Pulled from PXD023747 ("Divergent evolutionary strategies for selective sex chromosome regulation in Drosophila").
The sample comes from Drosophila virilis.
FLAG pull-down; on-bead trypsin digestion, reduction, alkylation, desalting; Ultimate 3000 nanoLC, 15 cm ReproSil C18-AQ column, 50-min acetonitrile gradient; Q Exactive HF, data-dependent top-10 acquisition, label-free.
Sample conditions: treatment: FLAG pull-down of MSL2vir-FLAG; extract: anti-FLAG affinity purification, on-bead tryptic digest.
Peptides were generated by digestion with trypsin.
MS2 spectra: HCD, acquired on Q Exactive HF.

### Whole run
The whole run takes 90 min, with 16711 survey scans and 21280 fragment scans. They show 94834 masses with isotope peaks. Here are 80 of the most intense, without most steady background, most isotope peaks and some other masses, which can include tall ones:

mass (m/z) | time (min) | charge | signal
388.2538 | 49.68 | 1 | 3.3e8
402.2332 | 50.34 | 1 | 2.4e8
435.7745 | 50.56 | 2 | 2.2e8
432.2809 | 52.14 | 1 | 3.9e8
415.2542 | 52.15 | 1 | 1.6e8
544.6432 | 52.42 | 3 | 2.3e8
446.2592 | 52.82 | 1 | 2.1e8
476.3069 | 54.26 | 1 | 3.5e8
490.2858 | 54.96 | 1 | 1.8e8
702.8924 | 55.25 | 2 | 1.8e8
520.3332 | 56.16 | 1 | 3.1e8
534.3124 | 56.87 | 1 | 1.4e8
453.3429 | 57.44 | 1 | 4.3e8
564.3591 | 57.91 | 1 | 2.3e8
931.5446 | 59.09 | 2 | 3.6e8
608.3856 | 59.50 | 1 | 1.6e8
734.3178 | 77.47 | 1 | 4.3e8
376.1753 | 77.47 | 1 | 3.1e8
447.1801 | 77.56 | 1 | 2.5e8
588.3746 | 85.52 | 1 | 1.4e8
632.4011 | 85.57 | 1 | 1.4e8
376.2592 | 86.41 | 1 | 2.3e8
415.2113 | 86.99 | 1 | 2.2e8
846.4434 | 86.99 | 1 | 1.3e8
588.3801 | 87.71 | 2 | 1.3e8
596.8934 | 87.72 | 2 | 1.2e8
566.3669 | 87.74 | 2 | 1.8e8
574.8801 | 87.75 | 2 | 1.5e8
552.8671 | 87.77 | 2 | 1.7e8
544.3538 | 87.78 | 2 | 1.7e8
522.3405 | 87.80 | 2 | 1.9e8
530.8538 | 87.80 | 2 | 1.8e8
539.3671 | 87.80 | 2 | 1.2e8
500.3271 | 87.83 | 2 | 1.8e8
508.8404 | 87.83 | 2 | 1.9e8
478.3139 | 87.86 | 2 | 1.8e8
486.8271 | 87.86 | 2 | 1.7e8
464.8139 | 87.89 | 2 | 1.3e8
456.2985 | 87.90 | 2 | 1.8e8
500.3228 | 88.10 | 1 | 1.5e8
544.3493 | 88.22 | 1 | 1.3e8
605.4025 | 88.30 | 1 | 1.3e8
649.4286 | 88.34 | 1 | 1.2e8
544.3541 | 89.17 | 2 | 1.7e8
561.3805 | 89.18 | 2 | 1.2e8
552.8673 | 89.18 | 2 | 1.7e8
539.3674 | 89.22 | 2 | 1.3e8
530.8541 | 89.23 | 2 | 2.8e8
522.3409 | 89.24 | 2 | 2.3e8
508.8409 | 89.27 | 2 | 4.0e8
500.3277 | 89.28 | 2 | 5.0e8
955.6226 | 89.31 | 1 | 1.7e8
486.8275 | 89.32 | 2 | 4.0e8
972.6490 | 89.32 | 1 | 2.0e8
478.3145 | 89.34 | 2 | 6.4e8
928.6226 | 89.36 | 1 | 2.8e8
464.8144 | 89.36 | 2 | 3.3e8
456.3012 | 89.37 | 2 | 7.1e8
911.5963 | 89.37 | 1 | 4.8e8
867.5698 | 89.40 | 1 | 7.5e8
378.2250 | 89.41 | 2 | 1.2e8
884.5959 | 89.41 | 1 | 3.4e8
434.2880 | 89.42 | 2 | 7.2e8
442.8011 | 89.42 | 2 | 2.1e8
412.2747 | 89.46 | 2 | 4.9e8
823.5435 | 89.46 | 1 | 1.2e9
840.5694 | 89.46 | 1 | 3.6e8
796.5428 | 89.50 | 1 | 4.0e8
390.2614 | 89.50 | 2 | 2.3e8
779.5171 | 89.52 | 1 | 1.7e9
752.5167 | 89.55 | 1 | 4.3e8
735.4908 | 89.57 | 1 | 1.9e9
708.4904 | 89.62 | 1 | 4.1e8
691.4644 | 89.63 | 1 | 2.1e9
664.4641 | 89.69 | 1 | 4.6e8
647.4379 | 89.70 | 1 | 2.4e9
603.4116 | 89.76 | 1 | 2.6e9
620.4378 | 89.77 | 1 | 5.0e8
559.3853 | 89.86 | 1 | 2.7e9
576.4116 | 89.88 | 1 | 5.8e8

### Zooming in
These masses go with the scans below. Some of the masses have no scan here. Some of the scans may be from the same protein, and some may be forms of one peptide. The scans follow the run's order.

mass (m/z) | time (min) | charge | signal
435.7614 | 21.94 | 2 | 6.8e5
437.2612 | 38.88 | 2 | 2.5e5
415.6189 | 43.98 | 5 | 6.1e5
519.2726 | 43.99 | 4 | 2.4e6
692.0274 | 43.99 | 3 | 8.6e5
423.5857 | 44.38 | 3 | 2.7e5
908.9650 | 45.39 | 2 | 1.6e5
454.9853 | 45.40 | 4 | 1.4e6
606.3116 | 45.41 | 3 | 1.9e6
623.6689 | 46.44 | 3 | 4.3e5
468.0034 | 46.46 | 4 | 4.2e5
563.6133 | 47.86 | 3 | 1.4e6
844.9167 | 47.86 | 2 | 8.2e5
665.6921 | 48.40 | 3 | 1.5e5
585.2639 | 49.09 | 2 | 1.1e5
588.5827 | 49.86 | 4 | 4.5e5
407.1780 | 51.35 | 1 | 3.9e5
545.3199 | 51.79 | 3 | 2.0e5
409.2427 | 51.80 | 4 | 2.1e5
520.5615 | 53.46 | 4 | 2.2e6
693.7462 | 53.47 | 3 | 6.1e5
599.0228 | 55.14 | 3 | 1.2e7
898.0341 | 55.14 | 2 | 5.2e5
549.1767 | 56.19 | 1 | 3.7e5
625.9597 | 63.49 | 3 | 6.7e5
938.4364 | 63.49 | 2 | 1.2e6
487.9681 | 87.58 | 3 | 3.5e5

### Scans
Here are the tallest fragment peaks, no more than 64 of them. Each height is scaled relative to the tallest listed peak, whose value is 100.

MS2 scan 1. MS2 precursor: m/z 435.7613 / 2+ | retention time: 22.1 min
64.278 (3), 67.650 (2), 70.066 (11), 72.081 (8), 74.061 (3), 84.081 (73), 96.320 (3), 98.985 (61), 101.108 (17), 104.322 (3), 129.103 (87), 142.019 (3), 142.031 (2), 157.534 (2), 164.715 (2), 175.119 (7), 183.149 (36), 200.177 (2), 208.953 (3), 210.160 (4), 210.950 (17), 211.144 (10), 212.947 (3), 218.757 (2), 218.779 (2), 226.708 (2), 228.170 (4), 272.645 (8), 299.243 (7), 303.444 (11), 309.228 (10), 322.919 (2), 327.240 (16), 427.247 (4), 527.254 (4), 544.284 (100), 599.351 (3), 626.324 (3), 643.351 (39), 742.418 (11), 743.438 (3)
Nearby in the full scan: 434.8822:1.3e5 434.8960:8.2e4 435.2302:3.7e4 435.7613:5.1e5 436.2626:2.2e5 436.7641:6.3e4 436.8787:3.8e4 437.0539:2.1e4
Interpretation: KVVPSANR (prob. 0.98)
Fragment assignments:
70.066 → imm(P)
72.081 → imm(V)
84.081 → imm(K-NH3)
101.108 → a1
175.119 → y1
200.177 → a2
210.160 → b2-H2O
211.144 → b2-NH3
228.170 → b2
272.645 → y5++
299.243 → a3
309.228 → b3-H2O
327.240 → b3
427.247 → precursor-NH3++
527.254 → y5-NH3
544.284 → y5
626.324 → y6-NH3
643.351 → y6
742.418 → y7

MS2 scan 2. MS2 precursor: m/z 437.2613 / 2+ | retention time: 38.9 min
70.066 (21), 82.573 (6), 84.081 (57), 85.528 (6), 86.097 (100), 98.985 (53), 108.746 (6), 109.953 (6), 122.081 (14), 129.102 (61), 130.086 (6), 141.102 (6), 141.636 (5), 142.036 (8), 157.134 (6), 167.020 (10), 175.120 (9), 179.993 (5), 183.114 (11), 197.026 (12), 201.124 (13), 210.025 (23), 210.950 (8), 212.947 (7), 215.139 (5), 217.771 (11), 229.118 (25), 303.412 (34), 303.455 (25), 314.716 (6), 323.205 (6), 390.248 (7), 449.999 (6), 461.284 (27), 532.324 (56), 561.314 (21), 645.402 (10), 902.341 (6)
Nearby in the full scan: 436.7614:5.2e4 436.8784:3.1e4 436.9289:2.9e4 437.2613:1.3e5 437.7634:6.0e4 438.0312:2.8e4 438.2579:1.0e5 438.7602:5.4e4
Interpretation: LDIAASKR (prob. 0.98)
Fragment assignments:
84.081 → imm(K-NH3)
86.097 → imm(L/I)
175.120 → y1
201.124 → a2
229.118 → b2
323.205 → y6++
390.248 → y3
461.284 → y4
532.324 → y5
645.402 → y6

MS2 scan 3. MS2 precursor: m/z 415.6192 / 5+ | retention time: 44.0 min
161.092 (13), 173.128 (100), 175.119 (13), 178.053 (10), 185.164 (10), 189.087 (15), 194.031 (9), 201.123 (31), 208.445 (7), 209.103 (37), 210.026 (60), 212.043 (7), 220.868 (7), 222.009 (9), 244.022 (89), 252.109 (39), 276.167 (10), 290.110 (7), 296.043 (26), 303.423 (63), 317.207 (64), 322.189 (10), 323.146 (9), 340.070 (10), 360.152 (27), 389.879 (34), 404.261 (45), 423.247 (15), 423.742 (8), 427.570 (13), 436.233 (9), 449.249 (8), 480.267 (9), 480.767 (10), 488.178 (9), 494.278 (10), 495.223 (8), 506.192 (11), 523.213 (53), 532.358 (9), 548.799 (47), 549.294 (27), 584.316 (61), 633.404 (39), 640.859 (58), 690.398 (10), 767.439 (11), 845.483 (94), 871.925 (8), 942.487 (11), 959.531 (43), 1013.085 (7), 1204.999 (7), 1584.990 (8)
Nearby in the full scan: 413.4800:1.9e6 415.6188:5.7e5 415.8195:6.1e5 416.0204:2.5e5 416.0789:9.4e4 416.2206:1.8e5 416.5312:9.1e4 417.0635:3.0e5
Interpretation: TSGNYATVIAHNPDTKKTR (prob. 0.99)
Fragment assignments:
161.092 → a2
173.128 → internal TV-CO
175.119 → y1
189.087 → b2
201.123 → internal TV
209.103 → internal AH
252.109 → internal HN
276.167 → y2
317.207 → y5++
322.189 → internal IAH
323.146 → internal AHN
360.152 → b4
389.879 → y10+++
404.261 → y3
423.247 → y7++
427.570 → y11+++
436.233 → internal IAHN
480.267 → y8++
480.767 → y8++ M+1
494.278 → y13+++
495.223 → a5
506.192 → b5-NH3
523.213 → b5
532.358 → y4
548.799 → y9++
584.316 → y10++
633.404 → y5
640.859 → y11++
690.398 → y12++
767.439 → y14-H2O++
845.483 → y7
942.487 → y8-NH3
959.531 → y8

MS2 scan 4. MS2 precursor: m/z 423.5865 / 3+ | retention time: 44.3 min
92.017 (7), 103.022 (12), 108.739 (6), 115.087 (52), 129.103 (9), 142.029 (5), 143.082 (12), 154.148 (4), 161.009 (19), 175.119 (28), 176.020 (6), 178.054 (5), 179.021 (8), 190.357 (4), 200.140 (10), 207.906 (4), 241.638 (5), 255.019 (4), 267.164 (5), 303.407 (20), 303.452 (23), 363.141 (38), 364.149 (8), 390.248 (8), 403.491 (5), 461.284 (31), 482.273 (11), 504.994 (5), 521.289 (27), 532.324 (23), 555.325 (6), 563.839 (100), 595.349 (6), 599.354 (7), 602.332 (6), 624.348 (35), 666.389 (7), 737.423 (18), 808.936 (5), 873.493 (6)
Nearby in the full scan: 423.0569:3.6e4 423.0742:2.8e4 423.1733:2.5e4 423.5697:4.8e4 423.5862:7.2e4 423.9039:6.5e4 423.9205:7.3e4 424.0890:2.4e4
Relative to scan 2, the neutral mass is about 395.23 Da heavier. Recurring here: scan 2's y1, y3, y4 and y5. Moved by the same mass: that scan's b2 to 624.348 (b6 here).
Interpretation: AAPRLDIAASKR (prob. 0.99)
Fragment assignments:
115.087 → a2
143.082 → b2
175.119 → y1
390.248 → y3
461.284 → y4
482.273 → internal PRLD
532.324 → y5
555.325 → y10-NH3++
563.839 → y10++
599.354 → y11++
624.348 → b6
737.423 → b7

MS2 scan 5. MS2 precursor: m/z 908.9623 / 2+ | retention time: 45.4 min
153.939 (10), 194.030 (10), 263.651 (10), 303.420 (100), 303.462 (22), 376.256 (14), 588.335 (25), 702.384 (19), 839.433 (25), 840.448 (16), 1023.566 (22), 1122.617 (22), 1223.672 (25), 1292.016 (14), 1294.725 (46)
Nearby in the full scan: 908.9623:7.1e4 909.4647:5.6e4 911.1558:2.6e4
Compared with scan 3, this peptide measures about 257.15 Da lighter. Moved by the same mass: scan 3's y5 to 376.256 (y3 here), y7 to 588.335 (y5 here), y8 to 702.384 (y6 here).
Interpretation: TSGNYATVIAHNPDTKK (prob. 0.99)
Fragment assignments:
376.256 → y3
588.335 → y5
702.384 → y6
839.433 → y7
1023.566 → y9
1122.617 → y10
1223.672 → y11
1294.725 → y12

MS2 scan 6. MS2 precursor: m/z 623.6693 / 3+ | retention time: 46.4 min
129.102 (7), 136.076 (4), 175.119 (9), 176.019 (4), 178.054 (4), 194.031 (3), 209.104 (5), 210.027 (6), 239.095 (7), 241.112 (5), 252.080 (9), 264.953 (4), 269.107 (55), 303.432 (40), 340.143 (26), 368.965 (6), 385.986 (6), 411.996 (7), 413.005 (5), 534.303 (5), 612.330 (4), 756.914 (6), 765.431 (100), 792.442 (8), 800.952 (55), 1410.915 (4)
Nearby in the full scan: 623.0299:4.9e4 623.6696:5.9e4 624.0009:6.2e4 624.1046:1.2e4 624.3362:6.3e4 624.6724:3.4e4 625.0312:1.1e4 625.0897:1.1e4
Interpretation: MHAPGKGISQSALPYRR (prob. 0.60)
Fragment assignments:
136.076 → imm(Y)
175.119 → y1
209.104 → internal HA
241.112 → a2
269.107 → b2
340.143 → b3
534.303 → y15+++
756.914 → y14-NH3++
765.431 → y14++
792.442 → y15-NH3++
800.952 → y15++

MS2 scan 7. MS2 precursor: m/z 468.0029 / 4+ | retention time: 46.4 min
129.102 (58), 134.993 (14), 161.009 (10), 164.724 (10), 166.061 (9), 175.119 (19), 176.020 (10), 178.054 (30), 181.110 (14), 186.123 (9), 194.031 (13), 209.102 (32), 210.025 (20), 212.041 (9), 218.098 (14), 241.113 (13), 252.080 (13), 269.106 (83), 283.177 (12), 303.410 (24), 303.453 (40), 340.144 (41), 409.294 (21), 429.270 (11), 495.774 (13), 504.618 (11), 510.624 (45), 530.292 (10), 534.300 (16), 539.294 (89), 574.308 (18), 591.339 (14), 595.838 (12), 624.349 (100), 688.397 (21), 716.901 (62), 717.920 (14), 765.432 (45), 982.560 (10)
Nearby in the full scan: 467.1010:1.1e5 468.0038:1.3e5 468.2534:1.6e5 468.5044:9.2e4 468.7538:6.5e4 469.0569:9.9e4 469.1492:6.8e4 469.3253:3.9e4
Interpretation: MHAPGKGISQSALPYRR (prob. 0.99)
Fragment assignments:
175.119 → y1
181.110 → internal HA-CO
186.123 → internal GK
209.102 → internal HA
241.113 → a2
269.106 → b2
283.177 → internal PGK
340.144 → b3
495.774 → y8++
510.624 → y14+++
530.292 → y9-H2O++
534.300 → y15+++
539.294 → y9++
574.308 → y4-NH3
591.339 → y4
595.838 → y10++
624.349 → y11++
688.397 → y12++
716.901 → y13++
765.432 → y14++

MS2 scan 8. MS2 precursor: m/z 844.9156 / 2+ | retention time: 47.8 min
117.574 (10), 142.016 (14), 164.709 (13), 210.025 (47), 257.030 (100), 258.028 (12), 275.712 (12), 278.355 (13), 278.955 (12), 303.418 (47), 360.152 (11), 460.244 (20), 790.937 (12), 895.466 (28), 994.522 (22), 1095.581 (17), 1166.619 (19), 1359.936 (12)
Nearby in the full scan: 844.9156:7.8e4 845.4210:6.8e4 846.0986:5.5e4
Relative to scan 5, the neutral mass is about 128.09 Da lighter. Moved by the same mass: that scan's y5 to 460.244 (y4 here), y9 to 895.466 (y8 here), y11 to 1095.581 (y10 here), y12 to 1166.619 (y11 here).
Interpretation: TSGNYATVIAHNPDTK (prob. 0.90)
Fragment assignments:
360.152 → b4
460.244 → y4
895.466 → y8
1095.581 → y10
1166.619 → y11

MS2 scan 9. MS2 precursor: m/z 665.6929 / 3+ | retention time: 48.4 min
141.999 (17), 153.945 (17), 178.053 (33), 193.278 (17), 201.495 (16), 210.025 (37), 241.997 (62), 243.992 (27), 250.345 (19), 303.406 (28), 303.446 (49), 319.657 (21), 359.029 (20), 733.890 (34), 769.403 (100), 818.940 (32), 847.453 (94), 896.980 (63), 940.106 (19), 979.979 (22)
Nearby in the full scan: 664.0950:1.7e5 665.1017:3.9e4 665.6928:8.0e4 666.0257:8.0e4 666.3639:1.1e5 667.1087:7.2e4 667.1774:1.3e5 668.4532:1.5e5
Interpretation: TTVGVASATAPHERELVTR (prob. 0.90)
Fragment assignments:
733.890 → y13++
769.403 → y14++
818.940 → y15++
847.453 → y16++
896.980 → y17++

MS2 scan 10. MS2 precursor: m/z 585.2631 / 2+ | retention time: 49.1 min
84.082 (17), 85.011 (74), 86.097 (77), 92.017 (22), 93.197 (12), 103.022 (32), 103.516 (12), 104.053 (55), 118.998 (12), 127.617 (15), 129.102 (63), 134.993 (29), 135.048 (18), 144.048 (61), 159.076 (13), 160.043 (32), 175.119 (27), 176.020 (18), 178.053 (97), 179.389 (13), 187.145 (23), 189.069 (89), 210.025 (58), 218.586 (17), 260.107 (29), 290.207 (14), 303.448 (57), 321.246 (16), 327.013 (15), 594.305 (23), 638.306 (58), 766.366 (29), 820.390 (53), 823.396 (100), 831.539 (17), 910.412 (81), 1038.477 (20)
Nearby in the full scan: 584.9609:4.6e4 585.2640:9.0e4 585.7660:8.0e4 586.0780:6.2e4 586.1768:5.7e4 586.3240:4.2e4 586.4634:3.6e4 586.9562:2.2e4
Interpretation: MGASGGAGMFQR (prob. 0.99)
Fragment assignments:
104.053 → imm(M)
175.119 → y1
189.069 → b2
260.107 → b3
638.306 → y5
766.366 → y7
823.396 → y8
910.412 → y9
1038.477 → y11

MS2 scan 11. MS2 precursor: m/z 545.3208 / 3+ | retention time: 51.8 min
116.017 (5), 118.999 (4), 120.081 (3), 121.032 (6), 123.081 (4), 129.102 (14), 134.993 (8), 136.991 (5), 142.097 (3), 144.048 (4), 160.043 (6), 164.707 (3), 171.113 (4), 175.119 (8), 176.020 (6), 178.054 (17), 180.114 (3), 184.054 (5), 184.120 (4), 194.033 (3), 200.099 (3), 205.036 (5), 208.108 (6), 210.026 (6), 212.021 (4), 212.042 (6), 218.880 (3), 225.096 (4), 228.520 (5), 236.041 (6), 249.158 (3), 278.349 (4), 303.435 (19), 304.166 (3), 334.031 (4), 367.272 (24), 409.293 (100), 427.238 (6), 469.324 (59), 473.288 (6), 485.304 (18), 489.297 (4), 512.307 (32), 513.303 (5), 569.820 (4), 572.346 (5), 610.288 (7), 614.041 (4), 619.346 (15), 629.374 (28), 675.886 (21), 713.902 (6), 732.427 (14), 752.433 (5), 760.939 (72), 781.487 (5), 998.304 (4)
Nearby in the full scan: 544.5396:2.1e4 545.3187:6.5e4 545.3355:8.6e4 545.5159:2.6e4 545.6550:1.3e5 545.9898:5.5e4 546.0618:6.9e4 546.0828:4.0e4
Interpretation: IGIILRDSHGVAQVR (prob. 0.99)
Fragment assignments:
171.113 → b2
175.119 → y1
427.238 → y8++
473.288 → y4
572.346 → y5
619.346 → y11++
629.374 → y6
675.886 → y12++
732.427 → y13++
752.433 → y14-NH3++
760.939 → y14++
781.487 → b7

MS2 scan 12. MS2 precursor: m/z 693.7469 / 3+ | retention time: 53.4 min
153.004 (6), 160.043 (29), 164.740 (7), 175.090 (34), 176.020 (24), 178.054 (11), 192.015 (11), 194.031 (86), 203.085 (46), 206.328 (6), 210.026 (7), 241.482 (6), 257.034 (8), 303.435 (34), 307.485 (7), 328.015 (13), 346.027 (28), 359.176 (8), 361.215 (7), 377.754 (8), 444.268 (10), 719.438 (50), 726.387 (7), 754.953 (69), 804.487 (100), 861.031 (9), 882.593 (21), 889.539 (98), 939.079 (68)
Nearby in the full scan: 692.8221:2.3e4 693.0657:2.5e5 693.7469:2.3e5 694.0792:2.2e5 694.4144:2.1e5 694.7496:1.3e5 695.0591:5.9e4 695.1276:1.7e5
Interpretation: AMVGIVAGGGRIDKPILKAGR (prob. 0.90)
Fragment assignments:
175.090 → a2
203.085 → b2
359.176 → b4
377.754 → y7++
719.438 → y14++
754.953 → y15++
804.487 → y16++
861.031 → y17++
882.593 → y8
889.539 → y18++
939.079 → y19++

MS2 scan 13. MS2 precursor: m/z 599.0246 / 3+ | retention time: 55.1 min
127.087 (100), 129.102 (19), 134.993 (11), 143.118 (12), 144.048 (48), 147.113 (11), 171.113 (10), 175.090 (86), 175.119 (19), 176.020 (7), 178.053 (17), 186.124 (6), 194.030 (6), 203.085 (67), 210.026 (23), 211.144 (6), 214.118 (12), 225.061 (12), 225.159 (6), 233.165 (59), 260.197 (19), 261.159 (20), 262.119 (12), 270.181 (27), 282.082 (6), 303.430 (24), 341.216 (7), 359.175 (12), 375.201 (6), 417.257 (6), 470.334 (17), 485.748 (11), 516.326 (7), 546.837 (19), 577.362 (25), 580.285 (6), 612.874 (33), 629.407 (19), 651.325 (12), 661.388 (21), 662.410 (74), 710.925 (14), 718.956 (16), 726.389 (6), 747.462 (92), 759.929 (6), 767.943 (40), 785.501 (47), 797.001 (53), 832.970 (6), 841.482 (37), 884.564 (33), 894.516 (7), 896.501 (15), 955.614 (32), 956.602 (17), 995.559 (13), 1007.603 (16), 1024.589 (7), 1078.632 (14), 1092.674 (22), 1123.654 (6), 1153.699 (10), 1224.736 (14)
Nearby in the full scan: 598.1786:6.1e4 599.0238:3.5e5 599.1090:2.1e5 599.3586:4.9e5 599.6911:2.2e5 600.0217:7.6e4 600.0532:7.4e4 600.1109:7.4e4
Against scan 12, the neutral mass is about 284.17 Da lighter. The peaks in common include that scan's b2 and b4. Shifted by that mass, divided by the ion's charge: scan 12's y14++ to 577.362 (y11++ here), y15++ to 612.874 (y12++ here), y16++ to 662.410 (y13++ here), y17++ to 718.956 (y14++ here), y18++ to 747.462 (y15++ here).
Interpretation: AMVGIVAGGGRIDKPILK (prob. 0.99)
Fragment assignments:
129.102 → y1-H2O
147.113 → y1
175.090 → a2
203.085 → b2
260.197 → y2
270.181 → internal VGI
341.216 → internal GIVA
359.175 → b4
470.334 → y4
577.362 → y11++
612.874 → y12++
662.410 → y13++
718.956 → y14++
747.462 → y15++
759.929 → b16-NH3++
797.001 → y16++
1153.699 → y11
1224.736 → y12

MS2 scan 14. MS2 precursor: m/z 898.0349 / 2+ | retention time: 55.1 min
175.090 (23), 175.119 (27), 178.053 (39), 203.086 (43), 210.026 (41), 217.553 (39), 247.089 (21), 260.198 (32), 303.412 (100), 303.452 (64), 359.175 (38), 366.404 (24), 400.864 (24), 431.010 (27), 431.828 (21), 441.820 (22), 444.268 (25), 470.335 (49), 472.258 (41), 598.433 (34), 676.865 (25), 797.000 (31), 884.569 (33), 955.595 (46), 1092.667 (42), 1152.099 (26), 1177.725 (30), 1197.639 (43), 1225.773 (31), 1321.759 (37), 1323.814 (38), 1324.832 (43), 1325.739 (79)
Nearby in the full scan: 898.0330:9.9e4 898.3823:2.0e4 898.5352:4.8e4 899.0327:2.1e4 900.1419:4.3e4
Same neutral mass as scan 13, at another charge and at about the same time. Shared peaks include scan 13's b2, b4, y2, y4 and y16++.
Interpretation: AMVGIVAGGGRIDKPILK (prob. 0.90)
Fragment assignments:
175.090 → a2
203.086 → b2
260.198 → y2
359.175 → b4
444.268 → a5
470.335 → y4
472.258 → b5
598.433 → y5
797.000 → y16++
1197.639 → b13
1323.814 → y13
1325.739 → b14

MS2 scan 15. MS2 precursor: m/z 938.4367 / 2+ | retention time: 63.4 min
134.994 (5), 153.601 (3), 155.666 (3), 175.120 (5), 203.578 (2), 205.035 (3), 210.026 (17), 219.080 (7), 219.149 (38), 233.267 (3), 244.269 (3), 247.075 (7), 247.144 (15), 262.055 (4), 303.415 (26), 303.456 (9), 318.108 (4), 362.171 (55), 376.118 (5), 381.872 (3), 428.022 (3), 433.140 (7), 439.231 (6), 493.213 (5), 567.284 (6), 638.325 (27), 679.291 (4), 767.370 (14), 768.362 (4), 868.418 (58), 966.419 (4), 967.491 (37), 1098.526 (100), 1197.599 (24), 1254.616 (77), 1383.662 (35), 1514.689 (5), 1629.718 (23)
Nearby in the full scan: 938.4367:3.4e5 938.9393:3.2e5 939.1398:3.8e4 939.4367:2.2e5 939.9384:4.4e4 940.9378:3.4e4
Interpretation: FVDMEGVMVTEAQYTR (prob. 0.99)
Fragment assignments:
175.120 → y1
219.080 → internal DM-CO
219.149 → a2
247.075 → internal DM
247.144 → b2
362.171 → b3
376.118 → internal DME
433.140 → internal DMEG
439.231 → y3
493.213 → b4
567.284 → y4
638.325 → y5
767.370 → y6
868.418 → y7
967.491 → y8
1098.526 → y9
1197.599 → y10
1254.616 → y11
1383.662 → y12
1514.689 → y13
1629.718 → y14

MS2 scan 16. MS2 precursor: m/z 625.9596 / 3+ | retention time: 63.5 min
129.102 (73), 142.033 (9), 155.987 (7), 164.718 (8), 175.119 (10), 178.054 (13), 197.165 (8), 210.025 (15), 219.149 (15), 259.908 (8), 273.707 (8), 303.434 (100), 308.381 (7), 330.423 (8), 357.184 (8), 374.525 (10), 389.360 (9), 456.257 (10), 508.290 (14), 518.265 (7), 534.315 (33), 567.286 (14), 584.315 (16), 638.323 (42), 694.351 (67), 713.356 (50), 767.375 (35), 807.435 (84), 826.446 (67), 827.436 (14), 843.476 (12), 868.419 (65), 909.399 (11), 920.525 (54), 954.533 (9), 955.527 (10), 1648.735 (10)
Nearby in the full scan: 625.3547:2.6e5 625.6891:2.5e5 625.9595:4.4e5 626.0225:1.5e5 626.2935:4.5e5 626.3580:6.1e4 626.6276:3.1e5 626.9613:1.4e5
Same neutral mass as scan 15, in a different charge state and at about the same time. Shared peaks include that scan's y1, y4, y5, y6 and y7.
Interpretation: FVDMEGVMVTEAQYTR (prob. 0.90)
Fragment assignments:
175.119 → y1
219.149 → a2
567.286 → y4
638.323 → y5
767.375 → y6
868.419 → y7
909.399 → b8

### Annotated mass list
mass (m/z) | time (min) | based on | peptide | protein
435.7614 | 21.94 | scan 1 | KVVPSANR | Large ribosomal subunit protein uL2 (B4LDV0)
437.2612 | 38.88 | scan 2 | LDIAASKR | Nuclear nucleic acid-binding protein C1D (B4MCF6)
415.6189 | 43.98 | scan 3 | TSGNYATVIAHNPDTKKTR | Large ribosomal subunit protein uL2 (B4LDV0)
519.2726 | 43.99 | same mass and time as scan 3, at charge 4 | TSGNYATVIAHNPDTKKTR | Large ribosomal subunit protein uL2 (B4LDV0)
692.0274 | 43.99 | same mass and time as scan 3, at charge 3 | TSGNYATVIAHNPDTKKTR | Large ribosomal subunit protein uL2 (B4LDV0)
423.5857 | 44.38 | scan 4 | AAPRLDIAASKR | Nuclear nucleic acid-binding protein C1D (B4MCF6)
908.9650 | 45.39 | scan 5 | TSGNYATVIAHNPDTKK | Large ribosomal subunit protein uL2 (B4LDV0)
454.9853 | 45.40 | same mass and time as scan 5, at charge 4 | TSGNYATVIAHNPDTKK | Large ribosomal subunit protein uL2 (B4LDV0)
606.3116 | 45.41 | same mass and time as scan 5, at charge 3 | TSGNYATVIAHNPDTKK | Large ribosomal subunit protein uL2 (B4LDV0)
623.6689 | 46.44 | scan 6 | MHAPGKGISQSALPYRR (uncertain) | Small ribosomal subunit protein uS15 (B4LZU6), if the peptide is right
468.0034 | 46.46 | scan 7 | MHAPGKGISQSALPYRR | Small ribosomal subunit protein uS15 (B4LZU6)
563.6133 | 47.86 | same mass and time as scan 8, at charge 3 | TSGNYATVIAHNPDTK | Large ribosomal subunit protein uL2 (B4LDV0)
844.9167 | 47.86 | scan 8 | TSGNYATVIAHNPDTK | Large ribosomal subunit protein uL2 (B4LDV0)
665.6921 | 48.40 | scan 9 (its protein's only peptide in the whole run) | TTVGVASATAPHERELVTR | Uncharacterized protein (B4M9A7) (rests on one peptide)
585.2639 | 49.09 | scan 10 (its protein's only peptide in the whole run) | MGASGGAGMFQR | RNA helicase (B4LF26) (rests on one peptide)
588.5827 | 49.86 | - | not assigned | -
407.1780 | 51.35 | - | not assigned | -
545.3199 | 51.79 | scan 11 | IGIILRDSHGVAQVR | Small ribosomal subunit protein uS15 (B4LZU6)
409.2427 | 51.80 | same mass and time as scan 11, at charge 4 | IGIILRDSHGVAQVR | Small ribosomal subunit protein uS15 (B4LZU6)
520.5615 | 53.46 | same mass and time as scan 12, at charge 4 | AMVGIVAGGGRIDKPILKAGR | Large ribosomal subunit protein uL2 (B4LDV0)
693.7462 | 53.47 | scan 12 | AMVGIVAGGGRIDKPILKAGR | Large ribosomal subunit protein uL2 (B4LDV0)
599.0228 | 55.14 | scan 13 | AMVGIVAGGGRIDKPILK | Large ribosomal subunit protein uL2 (B4LDV0)
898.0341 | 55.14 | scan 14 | AMVGIVAGGGRIDKPILK | Large ribosomal subunit protein uL2 (B4LDV0)
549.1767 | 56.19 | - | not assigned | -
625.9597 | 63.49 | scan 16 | FVDMEGVMVTEAQYTR | Nuclear nucleic acid-binding protein C1D (B4MCF6)
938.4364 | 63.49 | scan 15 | FVDMEGVMVTEAQYTR | Nuclear nucleic acid-binding protein C1D (B4MCF6)
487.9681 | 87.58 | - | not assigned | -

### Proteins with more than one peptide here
- Scans 1, 3, 5, 8, 12, 13 and 14: 6 peptides of Large ribosomal subunit protein uL2 (Dvir\GJ12374, B4LDV0). These scans cover residues 129-147 and 156-184 of its 256 residues.
- Scans 2, 4, 15 and 16: 3 peptides of Nuclear nucleic acid-binding protein C1D (Dvir\GJ18423, B4MCF6). These scans cover residues 114-125 and 135-150 of its 164 residues.
- Scans 7 and 11: 2 peptides of Small ribosomal subunit protein uS15 (Dvir\GJ23232, B4LZU6). These scans cover residues 4-20 and 50-64 of its 151 residues. Scan 6 may belong here too.